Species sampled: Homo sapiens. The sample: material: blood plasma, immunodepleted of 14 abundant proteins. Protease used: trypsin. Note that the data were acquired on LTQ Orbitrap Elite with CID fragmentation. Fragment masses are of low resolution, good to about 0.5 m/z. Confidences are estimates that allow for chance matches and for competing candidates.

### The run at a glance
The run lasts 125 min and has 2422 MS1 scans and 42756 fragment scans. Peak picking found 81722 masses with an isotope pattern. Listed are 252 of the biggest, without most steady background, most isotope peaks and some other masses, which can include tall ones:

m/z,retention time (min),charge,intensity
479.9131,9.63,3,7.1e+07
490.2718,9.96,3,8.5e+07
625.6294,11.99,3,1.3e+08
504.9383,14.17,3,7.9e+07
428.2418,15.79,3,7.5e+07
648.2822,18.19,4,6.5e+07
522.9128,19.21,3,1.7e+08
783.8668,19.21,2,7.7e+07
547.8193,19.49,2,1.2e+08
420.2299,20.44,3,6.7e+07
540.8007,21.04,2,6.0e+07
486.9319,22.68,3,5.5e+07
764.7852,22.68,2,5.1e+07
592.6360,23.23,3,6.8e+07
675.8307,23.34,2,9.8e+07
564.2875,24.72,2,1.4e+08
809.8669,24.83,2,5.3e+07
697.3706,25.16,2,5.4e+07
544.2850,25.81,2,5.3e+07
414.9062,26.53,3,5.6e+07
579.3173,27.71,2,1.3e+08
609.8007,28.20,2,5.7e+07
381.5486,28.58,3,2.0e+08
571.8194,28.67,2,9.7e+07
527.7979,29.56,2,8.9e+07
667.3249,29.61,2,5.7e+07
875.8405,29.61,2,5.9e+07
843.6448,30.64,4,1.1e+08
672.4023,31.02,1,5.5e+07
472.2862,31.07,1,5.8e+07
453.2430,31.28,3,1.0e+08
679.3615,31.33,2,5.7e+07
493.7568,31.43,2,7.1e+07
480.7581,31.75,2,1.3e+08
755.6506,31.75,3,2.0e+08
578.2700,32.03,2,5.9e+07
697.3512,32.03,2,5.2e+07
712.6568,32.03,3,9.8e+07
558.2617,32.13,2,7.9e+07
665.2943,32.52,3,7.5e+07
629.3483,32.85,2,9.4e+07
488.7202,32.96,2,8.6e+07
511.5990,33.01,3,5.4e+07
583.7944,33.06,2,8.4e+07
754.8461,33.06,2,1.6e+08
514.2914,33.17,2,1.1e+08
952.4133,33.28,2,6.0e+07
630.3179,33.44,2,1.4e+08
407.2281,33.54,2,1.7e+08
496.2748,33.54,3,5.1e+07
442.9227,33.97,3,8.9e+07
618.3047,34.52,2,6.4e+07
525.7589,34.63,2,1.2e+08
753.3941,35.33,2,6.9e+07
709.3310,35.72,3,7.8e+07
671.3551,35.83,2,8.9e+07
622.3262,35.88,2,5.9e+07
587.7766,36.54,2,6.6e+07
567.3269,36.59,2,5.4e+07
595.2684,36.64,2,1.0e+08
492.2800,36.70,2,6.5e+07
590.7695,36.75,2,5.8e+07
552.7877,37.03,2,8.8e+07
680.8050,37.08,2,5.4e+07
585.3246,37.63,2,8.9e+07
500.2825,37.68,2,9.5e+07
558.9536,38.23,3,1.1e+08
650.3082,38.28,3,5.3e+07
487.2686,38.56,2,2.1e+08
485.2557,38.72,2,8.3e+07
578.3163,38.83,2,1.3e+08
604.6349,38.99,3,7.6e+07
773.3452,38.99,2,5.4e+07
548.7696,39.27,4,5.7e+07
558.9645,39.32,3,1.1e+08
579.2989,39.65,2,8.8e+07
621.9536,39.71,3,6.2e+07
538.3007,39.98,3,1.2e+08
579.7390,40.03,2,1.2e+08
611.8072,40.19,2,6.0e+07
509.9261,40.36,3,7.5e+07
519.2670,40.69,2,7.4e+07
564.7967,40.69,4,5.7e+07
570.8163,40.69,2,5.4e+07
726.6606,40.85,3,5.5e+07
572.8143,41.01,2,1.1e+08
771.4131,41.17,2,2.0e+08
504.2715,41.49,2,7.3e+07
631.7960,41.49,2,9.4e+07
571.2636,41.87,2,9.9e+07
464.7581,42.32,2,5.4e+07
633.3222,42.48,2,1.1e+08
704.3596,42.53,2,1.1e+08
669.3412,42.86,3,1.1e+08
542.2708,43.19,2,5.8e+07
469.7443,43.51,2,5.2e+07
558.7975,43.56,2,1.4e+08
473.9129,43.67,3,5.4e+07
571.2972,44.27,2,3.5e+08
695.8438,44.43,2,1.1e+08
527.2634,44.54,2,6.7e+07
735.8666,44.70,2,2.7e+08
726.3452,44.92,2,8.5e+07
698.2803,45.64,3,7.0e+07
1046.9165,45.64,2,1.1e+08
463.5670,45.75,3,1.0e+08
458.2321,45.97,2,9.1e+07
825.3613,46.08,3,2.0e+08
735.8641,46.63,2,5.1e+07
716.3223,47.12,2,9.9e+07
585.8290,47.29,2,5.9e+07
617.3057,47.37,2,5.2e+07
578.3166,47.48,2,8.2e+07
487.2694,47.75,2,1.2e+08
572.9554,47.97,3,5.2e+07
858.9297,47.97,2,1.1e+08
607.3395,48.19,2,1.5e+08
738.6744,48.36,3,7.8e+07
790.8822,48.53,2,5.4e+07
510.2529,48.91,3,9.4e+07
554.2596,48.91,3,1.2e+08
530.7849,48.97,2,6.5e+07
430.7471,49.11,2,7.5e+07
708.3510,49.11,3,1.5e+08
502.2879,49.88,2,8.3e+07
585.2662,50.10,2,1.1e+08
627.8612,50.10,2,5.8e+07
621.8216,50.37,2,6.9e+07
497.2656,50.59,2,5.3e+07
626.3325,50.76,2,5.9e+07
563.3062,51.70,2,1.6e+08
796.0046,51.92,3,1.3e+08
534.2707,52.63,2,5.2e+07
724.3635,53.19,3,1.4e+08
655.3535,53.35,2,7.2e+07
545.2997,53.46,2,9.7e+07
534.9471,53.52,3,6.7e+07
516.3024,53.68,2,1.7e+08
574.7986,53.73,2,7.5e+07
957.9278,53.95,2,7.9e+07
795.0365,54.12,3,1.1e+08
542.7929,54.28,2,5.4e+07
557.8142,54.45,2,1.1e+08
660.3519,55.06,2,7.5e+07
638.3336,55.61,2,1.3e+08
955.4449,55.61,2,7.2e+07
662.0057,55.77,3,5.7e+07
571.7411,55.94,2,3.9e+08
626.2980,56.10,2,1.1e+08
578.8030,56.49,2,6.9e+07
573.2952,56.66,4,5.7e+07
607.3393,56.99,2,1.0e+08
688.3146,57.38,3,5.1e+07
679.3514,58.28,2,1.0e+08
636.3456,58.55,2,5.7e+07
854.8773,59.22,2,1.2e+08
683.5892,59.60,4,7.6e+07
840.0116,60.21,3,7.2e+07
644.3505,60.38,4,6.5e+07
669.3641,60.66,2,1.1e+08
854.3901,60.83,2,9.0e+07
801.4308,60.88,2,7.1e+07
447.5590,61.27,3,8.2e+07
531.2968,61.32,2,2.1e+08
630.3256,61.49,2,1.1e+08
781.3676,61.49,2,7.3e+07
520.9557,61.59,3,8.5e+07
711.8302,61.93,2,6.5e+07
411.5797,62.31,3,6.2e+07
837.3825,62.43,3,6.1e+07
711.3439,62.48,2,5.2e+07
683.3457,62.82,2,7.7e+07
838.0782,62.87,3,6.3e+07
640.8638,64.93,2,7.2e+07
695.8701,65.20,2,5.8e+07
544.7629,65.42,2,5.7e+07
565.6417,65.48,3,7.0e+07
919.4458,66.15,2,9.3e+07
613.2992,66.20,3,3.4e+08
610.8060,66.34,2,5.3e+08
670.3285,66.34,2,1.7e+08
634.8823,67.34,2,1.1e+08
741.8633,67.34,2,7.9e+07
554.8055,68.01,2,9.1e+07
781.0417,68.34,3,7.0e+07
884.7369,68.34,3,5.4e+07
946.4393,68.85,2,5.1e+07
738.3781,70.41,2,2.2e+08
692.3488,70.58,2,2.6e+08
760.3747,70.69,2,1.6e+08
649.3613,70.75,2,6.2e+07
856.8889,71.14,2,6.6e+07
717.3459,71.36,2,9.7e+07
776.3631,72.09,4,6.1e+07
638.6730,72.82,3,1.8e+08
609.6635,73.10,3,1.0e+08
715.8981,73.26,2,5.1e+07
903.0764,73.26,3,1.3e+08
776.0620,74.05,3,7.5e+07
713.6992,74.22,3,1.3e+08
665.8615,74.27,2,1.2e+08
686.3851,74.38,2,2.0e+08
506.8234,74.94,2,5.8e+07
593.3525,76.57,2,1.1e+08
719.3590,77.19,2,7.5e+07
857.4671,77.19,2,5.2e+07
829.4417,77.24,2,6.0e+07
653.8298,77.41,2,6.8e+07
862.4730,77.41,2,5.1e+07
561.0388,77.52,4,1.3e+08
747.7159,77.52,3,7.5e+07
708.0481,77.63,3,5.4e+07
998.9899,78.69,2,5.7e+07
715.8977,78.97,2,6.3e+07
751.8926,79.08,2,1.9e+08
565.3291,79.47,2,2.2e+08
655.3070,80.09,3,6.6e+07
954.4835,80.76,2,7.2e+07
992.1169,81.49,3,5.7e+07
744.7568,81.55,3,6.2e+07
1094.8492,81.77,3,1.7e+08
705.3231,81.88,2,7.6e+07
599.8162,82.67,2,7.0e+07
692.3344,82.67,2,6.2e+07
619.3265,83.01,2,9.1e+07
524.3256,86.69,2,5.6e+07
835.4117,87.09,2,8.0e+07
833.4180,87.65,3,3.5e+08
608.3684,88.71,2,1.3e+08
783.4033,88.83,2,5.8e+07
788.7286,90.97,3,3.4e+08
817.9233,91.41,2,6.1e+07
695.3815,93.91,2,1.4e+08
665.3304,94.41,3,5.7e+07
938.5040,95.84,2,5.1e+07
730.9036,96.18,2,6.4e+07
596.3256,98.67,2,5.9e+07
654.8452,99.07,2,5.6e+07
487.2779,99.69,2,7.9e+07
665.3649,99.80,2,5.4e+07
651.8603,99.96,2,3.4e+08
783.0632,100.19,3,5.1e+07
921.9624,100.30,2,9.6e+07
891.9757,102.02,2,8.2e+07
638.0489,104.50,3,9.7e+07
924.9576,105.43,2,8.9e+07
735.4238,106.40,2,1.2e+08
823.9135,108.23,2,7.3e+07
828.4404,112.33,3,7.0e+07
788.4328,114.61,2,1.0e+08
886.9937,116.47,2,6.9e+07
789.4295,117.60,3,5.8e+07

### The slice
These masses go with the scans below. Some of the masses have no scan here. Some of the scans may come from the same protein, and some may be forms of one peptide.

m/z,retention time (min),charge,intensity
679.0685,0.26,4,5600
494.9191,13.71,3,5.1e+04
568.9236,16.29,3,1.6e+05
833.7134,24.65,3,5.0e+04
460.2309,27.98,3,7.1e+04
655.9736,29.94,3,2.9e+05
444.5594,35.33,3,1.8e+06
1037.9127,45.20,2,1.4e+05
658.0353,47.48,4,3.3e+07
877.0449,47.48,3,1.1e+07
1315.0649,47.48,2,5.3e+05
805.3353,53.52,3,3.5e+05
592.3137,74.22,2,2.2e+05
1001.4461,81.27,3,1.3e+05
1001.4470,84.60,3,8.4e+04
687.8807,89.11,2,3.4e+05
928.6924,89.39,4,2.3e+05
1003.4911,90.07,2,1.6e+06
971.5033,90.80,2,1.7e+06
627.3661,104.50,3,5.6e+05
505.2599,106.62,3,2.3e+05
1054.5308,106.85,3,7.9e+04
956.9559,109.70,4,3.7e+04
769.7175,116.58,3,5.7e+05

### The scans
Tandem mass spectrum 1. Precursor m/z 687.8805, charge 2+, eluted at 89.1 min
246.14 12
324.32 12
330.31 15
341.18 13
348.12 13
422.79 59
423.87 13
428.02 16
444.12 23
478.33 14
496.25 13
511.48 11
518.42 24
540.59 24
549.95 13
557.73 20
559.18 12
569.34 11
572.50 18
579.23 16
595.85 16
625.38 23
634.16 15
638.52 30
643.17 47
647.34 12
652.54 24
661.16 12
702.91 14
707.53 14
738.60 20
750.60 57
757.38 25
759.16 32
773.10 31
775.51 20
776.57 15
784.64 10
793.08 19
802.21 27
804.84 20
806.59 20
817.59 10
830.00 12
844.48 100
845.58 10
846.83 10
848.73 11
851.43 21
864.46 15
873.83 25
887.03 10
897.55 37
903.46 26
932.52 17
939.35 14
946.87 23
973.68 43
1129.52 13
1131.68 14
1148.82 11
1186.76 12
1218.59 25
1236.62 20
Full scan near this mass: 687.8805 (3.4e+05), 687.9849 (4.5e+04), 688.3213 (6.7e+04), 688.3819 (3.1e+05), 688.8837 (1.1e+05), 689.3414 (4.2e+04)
Annotated peaks:
y2 +AR	246.14
y6	750.60
y7 +F	897.55
y9 +NH	1148.82
b3 +LLN	341.18
b4 +H	478.33
b5 +F	625.38
b6 +L	738.60
b9 +YEV	1129.52
b3-NH3	324.32
Top candidate: LLNHFLYEVAR (likely)

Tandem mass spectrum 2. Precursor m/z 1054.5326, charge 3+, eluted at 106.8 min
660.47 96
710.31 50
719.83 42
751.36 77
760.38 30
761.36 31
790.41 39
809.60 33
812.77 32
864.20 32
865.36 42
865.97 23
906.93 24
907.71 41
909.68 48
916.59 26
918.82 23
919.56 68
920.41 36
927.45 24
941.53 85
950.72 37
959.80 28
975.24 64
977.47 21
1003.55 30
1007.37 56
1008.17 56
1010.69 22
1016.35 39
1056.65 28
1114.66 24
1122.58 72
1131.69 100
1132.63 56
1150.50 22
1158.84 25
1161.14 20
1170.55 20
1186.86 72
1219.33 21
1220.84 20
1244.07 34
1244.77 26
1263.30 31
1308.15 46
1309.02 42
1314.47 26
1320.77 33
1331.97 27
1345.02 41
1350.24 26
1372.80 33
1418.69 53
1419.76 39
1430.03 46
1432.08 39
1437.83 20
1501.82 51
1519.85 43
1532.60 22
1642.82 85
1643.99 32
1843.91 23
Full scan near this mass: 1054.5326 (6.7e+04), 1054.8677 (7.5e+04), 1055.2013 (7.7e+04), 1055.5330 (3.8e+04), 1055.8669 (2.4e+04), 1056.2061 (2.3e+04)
Annotated peaks: no assignments
Top candidate: not identified

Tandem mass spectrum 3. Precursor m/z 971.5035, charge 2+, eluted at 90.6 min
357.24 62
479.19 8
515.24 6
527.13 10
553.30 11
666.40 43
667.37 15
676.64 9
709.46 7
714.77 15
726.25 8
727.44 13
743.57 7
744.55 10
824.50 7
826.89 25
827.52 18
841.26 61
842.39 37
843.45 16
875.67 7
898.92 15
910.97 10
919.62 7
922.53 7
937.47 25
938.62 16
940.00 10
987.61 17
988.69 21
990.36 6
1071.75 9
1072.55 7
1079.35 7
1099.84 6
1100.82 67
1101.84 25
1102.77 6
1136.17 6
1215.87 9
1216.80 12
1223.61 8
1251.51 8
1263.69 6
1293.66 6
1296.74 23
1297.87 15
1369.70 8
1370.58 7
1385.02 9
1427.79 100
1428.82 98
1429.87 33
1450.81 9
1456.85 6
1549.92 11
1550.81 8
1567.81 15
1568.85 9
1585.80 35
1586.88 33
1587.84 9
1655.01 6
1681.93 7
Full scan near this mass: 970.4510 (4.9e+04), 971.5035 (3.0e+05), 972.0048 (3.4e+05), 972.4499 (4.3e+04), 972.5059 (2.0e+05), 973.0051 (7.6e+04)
Annotated peaks:
y3 +PLK	357.24
y7	743.57
y9 +PF	987.61
y10 +L	1100.82
y11 +D	1215.87
y13 +PD	1427.79
y13++	714.77
y15++ +PK	826.89
b4	515.24
b6 +PD	727.44
b14	1585.80
b6-H2O	709.46
b7-H2O	824.50
b8-H2O	937.47
b12-H2O	1369.70
b14-H2O	1567.81
b8-H2O isotope	938.62
y10 isotope	1101.84
y13 isotope	1428.82
b14-H2O isotope	1568.85
b14 isotope	1586.88
Top candidate: (fo)-TC(cam)PKPDDLPFSTVVPLK (likely); or TC(cam)PK(fo)PDDLPFSTVVPLK (unlikely); or T(fo)C(cam)PKPDDLPFSTVVPLK (unlikely)

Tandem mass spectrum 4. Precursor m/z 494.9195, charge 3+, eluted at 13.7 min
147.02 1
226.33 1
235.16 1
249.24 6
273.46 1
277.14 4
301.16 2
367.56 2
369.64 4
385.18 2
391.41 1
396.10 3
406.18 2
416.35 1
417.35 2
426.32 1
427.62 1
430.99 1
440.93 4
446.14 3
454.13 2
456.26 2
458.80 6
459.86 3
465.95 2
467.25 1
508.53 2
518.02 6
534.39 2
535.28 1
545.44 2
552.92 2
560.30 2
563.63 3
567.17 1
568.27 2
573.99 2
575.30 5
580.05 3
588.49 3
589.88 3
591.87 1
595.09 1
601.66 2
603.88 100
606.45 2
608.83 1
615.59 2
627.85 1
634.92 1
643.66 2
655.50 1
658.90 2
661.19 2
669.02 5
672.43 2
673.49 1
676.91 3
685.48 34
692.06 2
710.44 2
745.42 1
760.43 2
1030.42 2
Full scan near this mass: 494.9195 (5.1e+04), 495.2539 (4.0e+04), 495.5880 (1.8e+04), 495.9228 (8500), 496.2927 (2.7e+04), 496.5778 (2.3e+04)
Annotated peaks:
y7++	396.10
y9++ +QD	518.02
y10++ +N(deam)	575.30
y11++ +G	603.88
y12++ +Y	685.48
b2 +IY	277.14
b8++	440.93
b12++	669.02
b5-NH3	560.30
a2	249.24
Top candidate: IYGN(deam)QDTSSQLKK (possible); or IYGNQ(deam)DTSSQLKK (unlikely)

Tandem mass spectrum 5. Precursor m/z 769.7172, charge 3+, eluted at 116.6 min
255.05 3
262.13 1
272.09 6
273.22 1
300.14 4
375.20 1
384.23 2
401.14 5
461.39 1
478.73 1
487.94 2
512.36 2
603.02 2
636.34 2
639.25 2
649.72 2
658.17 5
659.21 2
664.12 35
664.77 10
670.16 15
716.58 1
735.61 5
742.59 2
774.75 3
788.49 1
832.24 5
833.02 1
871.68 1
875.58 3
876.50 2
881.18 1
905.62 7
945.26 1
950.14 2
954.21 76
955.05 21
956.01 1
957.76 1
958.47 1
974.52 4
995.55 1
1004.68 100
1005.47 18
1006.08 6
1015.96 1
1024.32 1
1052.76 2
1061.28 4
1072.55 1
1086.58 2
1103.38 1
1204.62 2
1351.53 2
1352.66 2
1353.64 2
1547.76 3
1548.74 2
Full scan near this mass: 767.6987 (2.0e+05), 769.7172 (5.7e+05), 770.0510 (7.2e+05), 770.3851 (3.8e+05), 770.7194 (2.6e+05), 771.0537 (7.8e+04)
Annotated peaks:
y7	875.58
y8 +V	974.52
y14++	832.24
y15++ +F	905.62
y16++ +P	954.21
y17++ +T	1004.68
y17+++	670.16
y18++ +L	1061.28
b2 +WL	300.14
b3 +T	401.14
y17-H2O+++	664.12
b11-H2O++	658.17
a2	272.09
Top candidate: WLTPFDPVFTEVDTFHLDK (confident)

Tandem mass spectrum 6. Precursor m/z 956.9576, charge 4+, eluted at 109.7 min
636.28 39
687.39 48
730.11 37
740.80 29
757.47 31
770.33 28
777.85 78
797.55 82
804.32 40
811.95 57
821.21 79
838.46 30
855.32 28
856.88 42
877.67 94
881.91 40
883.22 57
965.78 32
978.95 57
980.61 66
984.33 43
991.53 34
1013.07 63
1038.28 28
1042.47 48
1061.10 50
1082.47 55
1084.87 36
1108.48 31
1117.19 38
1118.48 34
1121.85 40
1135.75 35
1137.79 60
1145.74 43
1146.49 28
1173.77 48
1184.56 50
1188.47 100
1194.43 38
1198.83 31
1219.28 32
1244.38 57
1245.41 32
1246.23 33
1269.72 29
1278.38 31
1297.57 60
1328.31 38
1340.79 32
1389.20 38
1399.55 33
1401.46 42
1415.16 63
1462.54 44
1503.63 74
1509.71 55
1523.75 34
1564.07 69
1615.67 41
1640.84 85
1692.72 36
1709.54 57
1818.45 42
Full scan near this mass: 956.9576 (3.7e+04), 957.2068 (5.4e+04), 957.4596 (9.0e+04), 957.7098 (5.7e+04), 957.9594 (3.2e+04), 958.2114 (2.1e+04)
Annotated peaks:
y8	855.32
y16	1615.67
b7	797.55
b9 +NM	1042.47
b22++	1184.56
b26++	1399.55
b33+++	1146.49
Top candidate: ISMRHDGNMVFSPFGMSLAMTGLM(ox)LGATGPT(-h2o)ETQIK (unlikely); or ISMRHDGNMVFSPFGMSLAMTGLM(ox)LGATGPTET(-h2o)QIK (unlikely); or ISMRHDGNMVFSPFGMSLAMTGLM(ox)LGATGPTE(-h2o)TQIK (unlikely); or ISMRHDGNMVFSPFGMSLAM(ox)TGLMLGATGPT(-h2o)ETQIK (unlikely)

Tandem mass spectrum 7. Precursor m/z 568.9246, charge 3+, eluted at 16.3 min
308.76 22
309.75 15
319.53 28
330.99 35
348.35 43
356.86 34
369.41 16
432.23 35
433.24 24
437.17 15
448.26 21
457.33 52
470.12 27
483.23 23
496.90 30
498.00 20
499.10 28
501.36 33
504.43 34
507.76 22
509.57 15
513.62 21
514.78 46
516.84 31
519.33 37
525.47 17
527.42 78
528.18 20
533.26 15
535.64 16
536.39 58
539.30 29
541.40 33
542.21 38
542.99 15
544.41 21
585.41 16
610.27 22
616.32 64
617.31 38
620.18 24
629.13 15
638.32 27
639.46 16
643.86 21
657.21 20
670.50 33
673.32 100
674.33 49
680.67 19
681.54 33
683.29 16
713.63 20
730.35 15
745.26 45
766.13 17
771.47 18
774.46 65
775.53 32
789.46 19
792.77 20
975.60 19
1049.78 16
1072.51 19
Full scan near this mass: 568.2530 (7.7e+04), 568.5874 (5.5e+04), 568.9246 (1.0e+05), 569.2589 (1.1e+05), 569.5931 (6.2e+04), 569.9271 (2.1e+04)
Annotated peaks:
y5	519.33
y6 +P	616.32
y6++	308.76
y7 +G	673.32
y8 +T	774.46
y9++ +W(diox)	496.90
y10++ +G	525.47
y14++	745.26
b9++	516.84
b15++	766.13
b6-H2O	638.32
b9-H2O++	507.76
y4 or b4	432.23
y7 isotope	674.33
y8 isotope	775.53
Top candidate: QSESSHGW(diox)TGPSTGVR (probable)

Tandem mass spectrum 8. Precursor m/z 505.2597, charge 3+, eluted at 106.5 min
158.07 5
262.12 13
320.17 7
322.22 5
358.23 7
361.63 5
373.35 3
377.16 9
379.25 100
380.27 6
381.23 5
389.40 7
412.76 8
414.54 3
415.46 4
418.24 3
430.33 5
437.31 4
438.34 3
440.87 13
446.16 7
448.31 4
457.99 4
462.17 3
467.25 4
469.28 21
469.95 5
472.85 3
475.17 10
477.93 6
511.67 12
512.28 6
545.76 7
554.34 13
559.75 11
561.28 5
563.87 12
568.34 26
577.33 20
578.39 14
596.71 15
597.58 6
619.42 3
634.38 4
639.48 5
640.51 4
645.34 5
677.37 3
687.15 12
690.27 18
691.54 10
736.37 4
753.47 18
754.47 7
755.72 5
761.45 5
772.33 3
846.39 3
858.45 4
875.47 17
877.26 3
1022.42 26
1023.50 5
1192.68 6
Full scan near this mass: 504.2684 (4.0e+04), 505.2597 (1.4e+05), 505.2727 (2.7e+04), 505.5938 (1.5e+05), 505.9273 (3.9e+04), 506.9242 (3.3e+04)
Annotated peaks:
y2 +FR	322.22
y3 +G	379.25
y5 +FL	639.48
y6 +N	753.47
y6++	377.16
y7++ +A	412.76
y8++ +L	469.28
b5	446.16
b6 +M	577.33
b7 +L	690.27
b8 +A	761.45
b9 +N	875.47
b10 +F	1022.42
b10++	511.67
b11++ +L	568.34
b12 +G	1192.68
b12++	596.71
b9-NH3	858.45
a3	262.12
a5	418.24
y3 isotope	380.27
y6 isotope	754.47
b10 isotope	1023.50
Top candidate: AAM(ox)VGMLANFLGFR (likely); or AAMVGM(ox)LANFLGFR (unlikely)

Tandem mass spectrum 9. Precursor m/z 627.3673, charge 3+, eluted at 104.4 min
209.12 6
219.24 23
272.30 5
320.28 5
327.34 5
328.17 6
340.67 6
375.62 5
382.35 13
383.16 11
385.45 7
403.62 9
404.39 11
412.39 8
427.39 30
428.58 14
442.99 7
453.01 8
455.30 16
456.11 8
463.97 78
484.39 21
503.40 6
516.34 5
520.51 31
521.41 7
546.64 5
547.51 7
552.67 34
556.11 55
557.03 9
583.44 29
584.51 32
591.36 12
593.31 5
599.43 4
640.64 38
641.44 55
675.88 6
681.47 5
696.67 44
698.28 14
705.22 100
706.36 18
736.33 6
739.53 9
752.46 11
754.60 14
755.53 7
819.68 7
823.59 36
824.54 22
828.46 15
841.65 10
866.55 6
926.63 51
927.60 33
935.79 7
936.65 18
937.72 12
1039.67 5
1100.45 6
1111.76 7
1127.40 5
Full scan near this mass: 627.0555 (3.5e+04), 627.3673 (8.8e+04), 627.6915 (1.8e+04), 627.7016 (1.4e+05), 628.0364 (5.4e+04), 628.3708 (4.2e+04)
Annotated peaks:
y2 +PR	272.30
y3 +L	385.45
y4 +V	484.39
y5 +V	583.44
y7++ +T(-h2o)P	382.35
y8 +Y	926.63
y8++	463.97
y9 +L	1039.67
y9++	520.51
y10++ +A	556.11
y13++ +QGL	705.22
y14++ +V	754.60
y15++ +F	828.46
b8	841.65
b2-NH3	209.12
b7-H2O	752.46
b8-H2O++	412.39
b9-H2O	936.65
b14-H2O++	739.53
b12-H2O++ or y12++	640.64
y8 isotope	927.60
b9-H2O isotope	937.72
Top candidate: QPFVQGLALYT(-h2o)PVVLPR (probable)

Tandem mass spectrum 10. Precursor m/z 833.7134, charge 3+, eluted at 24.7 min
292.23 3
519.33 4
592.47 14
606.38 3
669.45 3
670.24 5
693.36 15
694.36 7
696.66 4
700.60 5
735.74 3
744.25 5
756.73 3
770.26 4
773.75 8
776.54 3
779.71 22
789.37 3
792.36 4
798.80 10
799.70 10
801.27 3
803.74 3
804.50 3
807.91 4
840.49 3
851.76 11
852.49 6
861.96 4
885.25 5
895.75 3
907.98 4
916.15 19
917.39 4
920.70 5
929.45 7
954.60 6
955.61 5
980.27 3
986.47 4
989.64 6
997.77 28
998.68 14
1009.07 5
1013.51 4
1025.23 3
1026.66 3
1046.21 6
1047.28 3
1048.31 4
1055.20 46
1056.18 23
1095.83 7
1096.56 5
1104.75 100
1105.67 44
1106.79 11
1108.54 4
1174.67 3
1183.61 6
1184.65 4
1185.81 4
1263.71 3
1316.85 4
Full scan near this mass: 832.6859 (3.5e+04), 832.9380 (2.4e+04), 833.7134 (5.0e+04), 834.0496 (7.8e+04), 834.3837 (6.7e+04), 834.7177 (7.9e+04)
Annotated peaks:
y4	519.33
y5 +S	606.38
y6 +S	693.36
y7 +F	840.49
y8 +N	954.60
y14++	807.91
y15++ +S	851.76
y16++ +E	916.15
y17++ +Y	997.77
y18++ +D	1055.20
y19++ +V	1104.75
y20+++ +K	779.71
b2 +YK	292.23
b5 +VDY	669.45
b8 +ESQ	1013.51
y10++ or b10-H2O++	592.47
b13++ or y20-H2O+++	773.75
y6 isotope	694.36
Top candidate: YKVDYESQSTDTQNFSSESKR (confident)

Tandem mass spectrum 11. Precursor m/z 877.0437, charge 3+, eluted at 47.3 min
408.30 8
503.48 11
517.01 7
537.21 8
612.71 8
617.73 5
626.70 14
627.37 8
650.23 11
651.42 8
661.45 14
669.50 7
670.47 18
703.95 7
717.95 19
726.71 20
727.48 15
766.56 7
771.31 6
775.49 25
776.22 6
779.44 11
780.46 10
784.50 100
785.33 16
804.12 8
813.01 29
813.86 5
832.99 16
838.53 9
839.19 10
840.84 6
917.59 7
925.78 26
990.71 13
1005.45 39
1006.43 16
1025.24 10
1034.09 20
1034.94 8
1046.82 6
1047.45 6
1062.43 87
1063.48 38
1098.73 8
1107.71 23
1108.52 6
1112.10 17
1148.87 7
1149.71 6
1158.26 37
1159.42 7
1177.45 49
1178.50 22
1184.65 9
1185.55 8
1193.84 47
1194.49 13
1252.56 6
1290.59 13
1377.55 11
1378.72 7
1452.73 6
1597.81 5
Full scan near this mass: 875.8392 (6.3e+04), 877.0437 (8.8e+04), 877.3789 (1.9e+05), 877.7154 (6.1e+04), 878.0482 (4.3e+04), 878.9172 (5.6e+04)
Annotated peaks:
y3 +C(cam)TK	408.30
y4 +E	537.21
y5 +I	650.23
y6 +E	779.44
y8 +PE	1005.45
y8++	503.48
y9 +G	1062.43
y10 +D	1177.45
y11 +L	1290.59
y12 +S	1377.55
y13++ +Y	771.31
y14 +G	1597.81
y18++	1034.09
y19++ +F	1107.71
y20++ +T	1158.26
y21++ +A	1193.84
b9++	517.01
b11 +GY	1252.56
b11++	626.70
b12++ +S	670.47
b13 +L	1452.73
b13++	726.71
b14++ +D	784.50
b15++ +G	813.01
b18++ +PEE	990.71
b19++ +I	1046.82
y20-H2O++	1148.87
y21-H2O++	1184.65
b12-H2O++	661.45
b13-H2O++	717.95
b14-H2O++	775.49
b17++ or y16++	925.78
y8 isotope	1006.43
y9 isotope	1063.48
y10 isotope	1178.50
y12 isotope	1378.72
Top candidate: DKATFGC(cam)HDGYSLDGPEEIEC(cam)TK (confident)

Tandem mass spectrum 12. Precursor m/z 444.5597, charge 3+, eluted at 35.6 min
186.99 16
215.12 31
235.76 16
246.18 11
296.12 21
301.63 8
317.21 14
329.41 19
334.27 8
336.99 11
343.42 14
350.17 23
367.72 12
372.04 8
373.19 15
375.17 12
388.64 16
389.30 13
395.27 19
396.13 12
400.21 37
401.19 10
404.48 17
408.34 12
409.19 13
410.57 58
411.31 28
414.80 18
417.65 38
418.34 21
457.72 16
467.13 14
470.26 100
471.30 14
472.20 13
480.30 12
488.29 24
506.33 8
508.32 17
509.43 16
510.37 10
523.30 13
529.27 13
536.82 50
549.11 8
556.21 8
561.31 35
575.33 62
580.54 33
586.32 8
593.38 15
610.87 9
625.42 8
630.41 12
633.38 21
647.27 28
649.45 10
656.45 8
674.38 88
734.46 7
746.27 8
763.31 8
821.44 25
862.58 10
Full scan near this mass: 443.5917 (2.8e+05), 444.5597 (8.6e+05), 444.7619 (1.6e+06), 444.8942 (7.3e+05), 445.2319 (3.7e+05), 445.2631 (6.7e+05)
Annotated peaks:
y8++	480.30
b3 +(fo)-TEN	373.19
b5 +TR	630.41
b6++ +L	372.04
Top candidate: (fo)-TENTRLGDNRK (probable)

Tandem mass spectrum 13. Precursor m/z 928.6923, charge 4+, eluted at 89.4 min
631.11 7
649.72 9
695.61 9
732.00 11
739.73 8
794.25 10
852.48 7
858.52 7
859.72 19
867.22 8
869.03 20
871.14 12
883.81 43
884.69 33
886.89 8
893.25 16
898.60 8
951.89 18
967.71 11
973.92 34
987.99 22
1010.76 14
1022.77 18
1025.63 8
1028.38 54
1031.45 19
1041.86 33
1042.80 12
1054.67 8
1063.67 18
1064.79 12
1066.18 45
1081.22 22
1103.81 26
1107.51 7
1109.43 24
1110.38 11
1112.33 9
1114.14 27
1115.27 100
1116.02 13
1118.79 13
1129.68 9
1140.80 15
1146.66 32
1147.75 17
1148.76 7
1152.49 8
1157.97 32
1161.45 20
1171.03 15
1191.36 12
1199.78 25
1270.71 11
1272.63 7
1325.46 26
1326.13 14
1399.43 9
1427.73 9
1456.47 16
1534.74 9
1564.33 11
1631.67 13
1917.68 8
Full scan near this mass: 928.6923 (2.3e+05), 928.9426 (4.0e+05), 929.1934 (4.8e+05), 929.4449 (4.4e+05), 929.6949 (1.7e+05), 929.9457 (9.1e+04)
Annotated peaks:
y9	859.72
y11 +FG	1063.67
y14++ +HNY	739.73
y19++	1041.86
y27+++	973.92
y29+++ +NY	1066.18
y30+++ +F	1115.27
y31+++ +Q	1157.97
b5	631.11
b8 +YPH	1028.38
b9 +T	1129.68
b22++	1325.46
b22+++	883.81
b24+++ +FG	951.89
b30+++	1146.66
y10-H2O	898.60
y11 isotope	1064.79
Top candidate: (fo)-NVQFNYPHTSVTDVTQNNFHNYFGGSEIVVAGK (unlikely)

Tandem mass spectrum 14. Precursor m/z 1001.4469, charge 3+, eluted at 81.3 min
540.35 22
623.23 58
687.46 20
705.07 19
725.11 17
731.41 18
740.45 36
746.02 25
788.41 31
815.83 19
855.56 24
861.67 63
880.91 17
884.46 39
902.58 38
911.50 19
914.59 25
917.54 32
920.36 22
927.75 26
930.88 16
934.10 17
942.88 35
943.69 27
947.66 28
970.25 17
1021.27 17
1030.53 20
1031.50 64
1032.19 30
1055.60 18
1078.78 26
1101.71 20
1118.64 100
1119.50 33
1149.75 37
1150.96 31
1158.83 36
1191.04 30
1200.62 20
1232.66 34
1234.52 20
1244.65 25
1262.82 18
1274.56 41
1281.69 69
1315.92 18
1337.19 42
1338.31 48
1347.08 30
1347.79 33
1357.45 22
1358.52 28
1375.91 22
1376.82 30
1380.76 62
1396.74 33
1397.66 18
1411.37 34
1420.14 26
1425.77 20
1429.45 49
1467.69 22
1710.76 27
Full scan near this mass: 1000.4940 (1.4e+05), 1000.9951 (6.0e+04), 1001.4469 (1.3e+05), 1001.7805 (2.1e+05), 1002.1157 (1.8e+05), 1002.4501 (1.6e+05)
Annotated peaks:
y4	540.35
y5 +F	687.46
y6 +T	788.41
y7 +N	902.58
y8 +E	1031.50
y9 +S	1118.64
y10 +Y	1281.69
y11 +D	1396.74
y12 +A	1467.69
y19++	1149.75
y22++ +S(fo)FI	1337.19
y23++ +S	1380.76
b11	1262.82
b12 +L	1375.91
b15++ +C(cam)AD	861.67
b16++ +Y	942.88
b20++	1158.83
b23++ +FTE	1347.08
b11-H2O	1244.65
b16-H2O++	934.10
b23-H2O++	1338.31
y9 isotope	1119.50
y11 isotope	1397.66
Top candidate: ELSS(fo)FIDKGQELC(cam)ADYSENTFTEYK (likely); or ELS(fo)SFIDKGQELC(cam)ADYSENTFTEYK (unlikely)

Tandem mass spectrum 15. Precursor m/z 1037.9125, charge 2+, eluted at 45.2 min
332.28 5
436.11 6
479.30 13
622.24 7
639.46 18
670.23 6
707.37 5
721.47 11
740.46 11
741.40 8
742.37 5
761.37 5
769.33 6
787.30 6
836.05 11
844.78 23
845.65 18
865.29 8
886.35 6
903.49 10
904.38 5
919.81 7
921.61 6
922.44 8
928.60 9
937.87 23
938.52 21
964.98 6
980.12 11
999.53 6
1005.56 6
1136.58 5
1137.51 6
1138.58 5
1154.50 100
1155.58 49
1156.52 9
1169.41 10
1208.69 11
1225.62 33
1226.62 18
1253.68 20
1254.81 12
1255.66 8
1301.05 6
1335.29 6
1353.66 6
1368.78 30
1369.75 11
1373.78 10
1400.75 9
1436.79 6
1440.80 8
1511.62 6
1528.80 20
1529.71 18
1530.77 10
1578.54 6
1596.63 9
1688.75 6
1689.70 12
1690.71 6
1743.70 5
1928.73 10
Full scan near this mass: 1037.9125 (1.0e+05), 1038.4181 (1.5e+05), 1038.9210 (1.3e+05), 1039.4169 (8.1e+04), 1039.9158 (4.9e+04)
Annotated peaks:
y3 +NAK	332.28
y4 +F	479.30
y5 +C(cam)	639.46
y6 +T	740.46
y8 +ST	928.60
y10 +ED(-h2o)	1154.50
y11 +V	1253.68
y12 +D	1368.78
y13 +C(cam)	1528.80
y14 +C(cam)	1688.75
y14++	844.78
y16++ +GE	937.87
b6	707.37
b8 +DV	921.61
b13	1436.79
b14 +C(cam)	1596.63
b15 +F	1743.70
b17 +NA	1928.73
y5-NH3	622.24
y10-H2O	1136.58
y10-NH3	1137.51
y13-NH3	1511.62
y14-H2O++	836.05
b8-H2O	903.49
b14-H2O	1578.54
b8-H2O isotope	904.38
y10 isotope	1155.58
y11 isotope	1254.81
y12 isotope	1369.75
y13 isotope	1529.71
Top candidate: SLGEC(cam)C(cam)DVED(-h2o)STTC(cam)FNAK (possible); or SLGEC(cam)C(cam)DVE(-h2o)DSTTC(cam)FNAK (unlikely); or SLGEC(cam)C(cam)DVEDST(-h2o)TC(cam)FNAK (unlikely)

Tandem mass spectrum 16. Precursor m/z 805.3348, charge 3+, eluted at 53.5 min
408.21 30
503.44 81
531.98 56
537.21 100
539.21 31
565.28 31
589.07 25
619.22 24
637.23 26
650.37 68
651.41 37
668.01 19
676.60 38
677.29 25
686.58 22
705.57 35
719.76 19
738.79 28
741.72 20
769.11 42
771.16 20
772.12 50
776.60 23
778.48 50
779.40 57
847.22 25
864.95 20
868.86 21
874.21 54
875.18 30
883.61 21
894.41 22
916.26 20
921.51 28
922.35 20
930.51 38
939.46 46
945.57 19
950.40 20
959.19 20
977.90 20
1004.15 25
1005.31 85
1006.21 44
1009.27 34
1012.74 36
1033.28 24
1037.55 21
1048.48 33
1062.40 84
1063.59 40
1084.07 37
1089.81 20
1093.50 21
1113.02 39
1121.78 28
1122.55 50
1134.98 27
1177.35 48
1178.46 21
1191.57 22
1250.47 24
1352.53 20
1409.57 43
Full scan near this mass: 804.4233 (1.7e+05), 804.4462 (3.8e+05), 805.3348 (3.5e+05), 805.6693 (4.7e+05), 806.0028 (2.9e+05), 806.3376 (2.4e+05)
Compared with scan 11, the neutral mass is about 215.13 Da lighter. Shared peaks include scan 11's y4, y5, y6, y8, y8++, y9, y10 and y13++. Moved by the same mass, divided by the ion's charge: that scan's b13++ to 619.22 (b11++ here), b14++ to 676.60 (b12++ here), b15++ to 705.57 (b13++ here), b19++ to 939.46 (b17++ here).
Annotated peaks:
y3 +C(cam)TK	408.21
y4 +E	537.21
y5 +I	650.37
y6 +E	779.40
y8 +PE	1005.31
y8++	503.44
y9 +G	1062.40
y9++	531.98
y10 +D	1177.35
y10++	589.07
y13++ +YSL	771.16
y19+++	738.79
b5	565.28
b8 +HDG	874.21
b11++ +YSL	619.22
b12 +D	1352.53
b12++	676.60
b13 +G	1409.57
b13++	705.57
b17++	939.46
b18++ +E	1004.15
b19++ +C(cam)	1084.07
b12-H2O++	668.01
b17-H2O++	930.51
y5 isotope	651.41
b8 isotope	875.18
y8 isotope	1006.21
y9 isotope	1063.59
y10 isotope	1178.46
Top candidate: (fo)-ATFGC(cam)HDGYSLDGPEEIEC(cam)TK (likely); or ATFGC(cam)HDGYS(fo)LDGPEEIEC(cam)TK (unlikely); or AT(fo)FGC(cam)HDGYSLDGPEEIEC(cam)TK (unlikely)

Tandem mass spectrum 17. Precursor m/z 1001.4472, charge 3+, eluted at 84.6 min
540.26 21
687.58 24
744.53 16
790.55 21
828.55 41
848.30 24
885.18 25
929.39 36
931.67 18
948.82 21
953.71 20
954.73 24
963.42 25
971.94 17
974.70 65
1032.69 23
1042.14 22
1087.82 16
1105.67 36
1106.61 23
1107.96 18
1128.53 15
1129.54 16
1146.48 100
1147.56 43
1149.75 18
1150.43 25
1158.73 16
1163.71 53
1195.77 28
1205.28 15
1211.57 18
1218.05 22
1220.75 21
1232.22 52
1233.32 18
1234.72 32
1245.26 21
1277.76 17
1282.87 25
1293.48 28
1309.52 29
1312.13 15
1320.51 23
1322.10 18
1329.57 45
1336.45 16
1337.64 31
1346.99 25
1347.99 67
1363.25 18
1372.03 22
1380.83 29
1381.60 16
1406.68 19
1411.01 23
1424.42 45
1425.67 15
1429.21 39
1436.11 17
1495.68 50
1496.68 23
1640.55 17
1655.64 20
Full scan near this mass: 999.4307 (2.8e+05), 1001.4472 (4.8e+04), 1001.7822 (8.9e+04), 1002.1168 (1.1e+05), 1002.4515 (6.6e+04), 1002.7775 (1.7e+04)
Annotated peaks:
y4	540.26
y5 +F	687.58
y9	1146.48
y10 +Y	1309.52
y11 +D	1424.42
y12 +A	1495.68
y13 +C(cam)	1655.64
y13++	828.55
y14++ +L	885.18
y19++	1163.71
y21++ +FI	1293.48
y23++ +SS	1380.83
b10	1105.67
b11 +E	1234.72
b16++	929.39
b19++ +S(fo)EN	1107.96
b20++ +T	1158.73
b21++ +F	1232.22
b22++ +T	1282.87
b23++ +E	1346.99
y9-H2O	1128.53
y9-NH3	1129.54
y11-H2O	1406.68
b20-H2O++	1149.75
y17++ or b18-H2O++	1042.14
b10 isotope	1106.61
y9 isotope	1147.56
y12 isotope	1496.68
Top candidate: ELSSFIDKGQELC(cam)ADYS(fo)ENTFTEYK (likely); or ELSSFIDKGQELC(cam)ADYSENT(fo)FTEYK (unlikely)

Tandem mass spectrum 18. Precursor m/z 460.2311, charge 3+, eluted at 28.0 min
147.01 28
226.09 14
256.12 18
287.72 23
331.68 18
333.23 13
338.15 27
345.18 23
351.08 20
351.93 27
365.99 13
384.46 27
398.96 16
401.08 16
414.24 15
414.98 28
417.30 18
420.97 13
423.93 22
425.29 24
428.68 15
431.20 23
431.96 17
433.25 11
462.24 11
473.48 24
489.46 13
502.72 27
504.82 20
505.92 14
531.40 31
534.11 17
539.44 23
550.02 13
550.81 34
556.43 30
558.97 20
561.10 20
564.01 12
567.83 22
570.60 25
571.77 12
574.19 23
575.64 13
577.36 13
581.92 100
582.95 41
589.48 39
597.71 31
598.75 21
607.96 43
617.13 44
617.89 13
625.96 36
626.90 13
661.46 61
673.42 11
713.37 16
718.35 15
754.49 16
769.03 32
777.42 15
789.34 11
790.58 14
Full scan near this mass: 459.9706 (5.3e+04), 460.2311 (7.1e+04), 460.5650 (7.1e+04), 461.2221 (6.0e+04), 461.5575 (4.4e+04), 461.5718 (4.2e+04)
Annotated peaks:
y1 +K	147.01
y3 +AD	333.23
y5 +LK	574.19
y5++	287.72
y6 +S	661.46
y10++	597.71
b5	718.35
b10++	617.13
b10-H2O++	607.96
a3	414.24
Top candidate: (fo)-RPC(cam)FESLKADK (probable)

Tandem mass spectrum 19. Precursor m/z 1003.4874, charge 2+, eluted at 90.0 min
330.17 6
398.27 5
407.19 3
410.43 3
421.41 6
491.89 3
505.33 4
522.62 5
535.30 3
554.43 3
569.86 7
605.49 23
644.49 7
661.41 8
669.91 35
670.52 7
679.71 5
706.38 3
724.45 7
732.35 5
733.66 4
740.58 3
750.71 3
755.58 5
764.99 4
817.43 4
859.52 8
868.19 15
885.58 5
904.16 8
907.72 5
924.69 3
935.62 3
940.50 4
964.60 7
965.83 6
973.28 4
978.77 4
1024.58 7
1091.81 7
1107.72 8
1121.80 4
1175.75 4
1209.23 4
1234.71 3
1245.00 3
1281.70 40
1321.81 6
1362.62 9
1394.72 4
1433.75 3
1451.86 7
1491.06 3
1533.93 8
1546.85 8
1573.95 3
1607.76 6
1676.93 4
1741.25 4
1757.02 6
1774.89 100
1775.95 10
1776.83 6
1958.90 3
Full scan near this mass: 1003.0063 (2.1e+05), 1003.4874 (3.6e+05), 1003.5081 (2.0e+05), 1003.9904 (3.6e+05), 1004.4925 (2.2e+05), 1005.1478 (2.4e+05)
Annotated peaks: no assignments
Top candidate: unidentified

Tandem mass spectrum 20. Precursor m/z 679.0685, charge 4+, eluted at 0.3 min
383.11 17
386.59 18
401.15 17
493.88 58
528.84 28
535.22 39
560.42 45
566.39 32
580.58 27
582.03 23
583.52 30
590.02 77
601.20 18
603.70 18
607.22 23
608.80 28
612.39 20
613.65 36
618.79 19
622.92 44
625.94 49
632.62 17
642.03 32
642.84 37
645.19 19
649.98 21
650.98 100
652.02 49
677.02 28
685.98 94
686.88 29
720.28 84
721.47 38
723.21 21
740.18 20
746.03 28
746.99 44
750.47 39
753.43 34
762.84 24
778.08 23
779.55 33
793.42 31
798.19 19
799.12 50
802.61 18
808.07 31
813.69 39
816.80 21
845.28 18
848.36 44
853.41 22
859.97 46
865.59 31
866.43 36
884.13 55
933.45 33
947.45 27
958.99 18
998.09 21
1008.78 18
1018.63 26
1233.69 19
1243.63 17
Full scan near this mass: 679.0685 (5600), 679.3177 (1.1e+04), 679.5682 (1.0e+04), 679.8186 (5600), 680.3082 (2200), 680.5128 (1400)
Annotated peaks:
y5	535.22
y7 +GQ	720.28
y8 +Q	848.36
y9 +V	947.45
y10 +A	1018.63
y12 +SQ	1233.69
y13++ +H	685.98
y15++ +SR(cit)	808.07
y23+++	813.69
b9++	493.88
b16++	884.13
b17++ +V	933.45
b17+++	622.92
y13-H2O++	677.02
b6-H2O or y6-H2O	645.19
b22+++ or y15-H2O++	799.12
y7 isotope	721.47
Top candidate: HHEASTHADISR(cit)HSQAVQGQSEGSR (possible); or HHEASTHADISRHSQ(deam)AVQGQSEGSR (unlikely)

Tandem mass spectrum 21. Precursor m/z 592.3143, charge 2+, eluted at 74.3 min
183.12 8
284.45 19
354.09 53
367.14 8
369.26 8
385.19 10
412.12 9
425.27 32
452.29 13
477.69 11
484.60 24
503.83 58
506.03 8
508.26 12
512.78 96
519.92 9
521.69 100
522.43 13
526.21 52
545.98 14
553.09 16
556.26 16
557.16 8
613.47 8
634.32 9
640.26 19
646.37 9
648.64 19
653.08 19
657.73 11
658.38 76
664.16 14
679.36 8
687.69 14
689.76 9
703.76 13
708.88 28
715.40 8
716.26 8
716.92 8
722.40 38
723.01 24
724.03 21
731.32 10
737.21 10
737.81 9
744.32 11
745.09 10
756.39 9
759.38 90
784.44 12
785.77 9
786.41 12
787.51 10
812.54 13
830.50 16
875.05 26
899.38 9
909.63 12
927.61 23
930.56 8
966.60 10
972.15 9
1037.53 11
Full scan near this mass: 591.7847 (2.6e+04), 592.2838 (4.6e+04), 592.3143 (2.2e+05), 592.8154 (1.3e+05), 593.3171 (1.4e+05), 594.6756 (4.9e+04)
Annotated peaks:
y6	658.38
y7 +T	759.38
y8 +A	830.50
y10++ +PD	521.69
b3 +(fo)-LPD	354.09
b4 +A	425.27
b5 +T	526.21
b10	1037.53
y10-H2O++	512.78
b5-H2O	508.26
Top candidate: (fo)-LPDATPTELAK (probable)

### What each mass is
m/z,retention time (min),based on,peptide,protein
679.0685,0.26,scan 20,HHEASTHADISR(cit)HSQAVQGQSEGSR (uncertain),"FLG, a contaminant, if the peptide is right"
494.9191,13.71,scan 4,IYGN(deam)QDTSSQLKK (site uncertain),ITIH2
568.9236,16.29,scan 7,QSESSHGW(diox)TGPSTGVR,"FLG, a contaminant"
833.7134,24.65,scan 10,YKVDYESQSTDTQNFSSESKR,IGFBP3
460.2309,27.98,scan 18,(fo)-RPC(cam)FESLKADK,AFM
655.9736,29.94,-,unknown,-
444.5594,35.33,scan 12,(fo)-TENTRLGDNRK,"FLG, a contaminant"
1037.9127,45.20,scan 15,SLGEC(cam)C(cam)DVED(-h2o)STTC(cam)FNAK (site uncertain),GC
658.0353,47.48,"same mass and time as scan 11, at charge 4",DKATFGC(cam)HDGYSLDGPEEIEC(cam)TK,APOH
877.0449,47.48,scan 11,DKATFGC(cam)HDGYSLDGPEEIEC(cam)TK,APOH
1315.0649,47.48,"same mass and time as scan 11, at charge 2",DKATFGC(cam)HDGYSLDGPEEIEC(cam)TK,APOH
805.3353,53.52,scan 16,(fo)-ATFGC(cam)HDGYSLDGPEEIEC(cam)TK (site uncertain),APOH
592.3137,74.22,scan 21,(fo)-LPDATPTELAK,GC
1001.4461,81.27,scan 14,ELSS(fo)FIDKGQELC(cam)ADYSENTFTEYK (uncertain),"GC, if the peptide is right"
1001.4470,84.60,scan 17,ELSSFIDKGQELC(cam)ADYS(fo)ENTFTEYK (site uncertain),GC
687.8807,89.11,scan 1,LLNHFLYEVAR (uncertain),"AFM, if the peptide is right"
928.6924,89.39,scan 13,(fo)-NVQFNYPHTSVTDVTQNNFHNYFGGSEIVVAGK (only a guess),"ITIH2, if the peptide is right"
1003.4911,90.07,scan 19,unknown,-
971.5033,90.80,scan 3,(fo)-TC(cam)PKPDDLPFSTVVPLK (site uncertain),APOH
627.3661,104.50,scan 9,QPFVQGLALYT(-h2o)PVVLPR,AGT
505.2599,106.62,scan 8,AAM(ox)VGMLANFLGFR (site uncertain),AGT
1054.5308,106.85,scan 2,unknown,-
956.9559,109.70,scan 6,ISMRHDGNMVFSPFGMSLAMTGLM(ox)LGATGPT(-h2o)ETQIK (only a guess),"SERPINA10, if the peptide is right"
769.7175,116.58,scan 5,WLTPFDPVFTEVDTFHLDK,SERPINA10

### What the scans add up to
- Scans 3, 11 and 16: 3 peptides of Beta-2-glycoprotein 1 (APOH, P02749). These scans cover residues 22-38 and 228-250 of its 345 residues.
- Scans 7 and 12: 2 peptides of Filaggrin (FLG, P20930), a common contaminant. These scans cover residues 188-198 and 802-817 of its 4061 residues. Scan 20 may belong here too.
- Scans 8 and 9: 2 peptides of Angiotensinogen (AGT, P01019). These scans cover residues 94-107 and 212-228 of its 476 residues.
- Scans 15, 17 and 21: 3 peptides of Vitamin D-binding protein (GC, P02774). These scans cover residues 371-388, 395-419 and 430-440 of its 474 residues. Scan 14 may belong here too.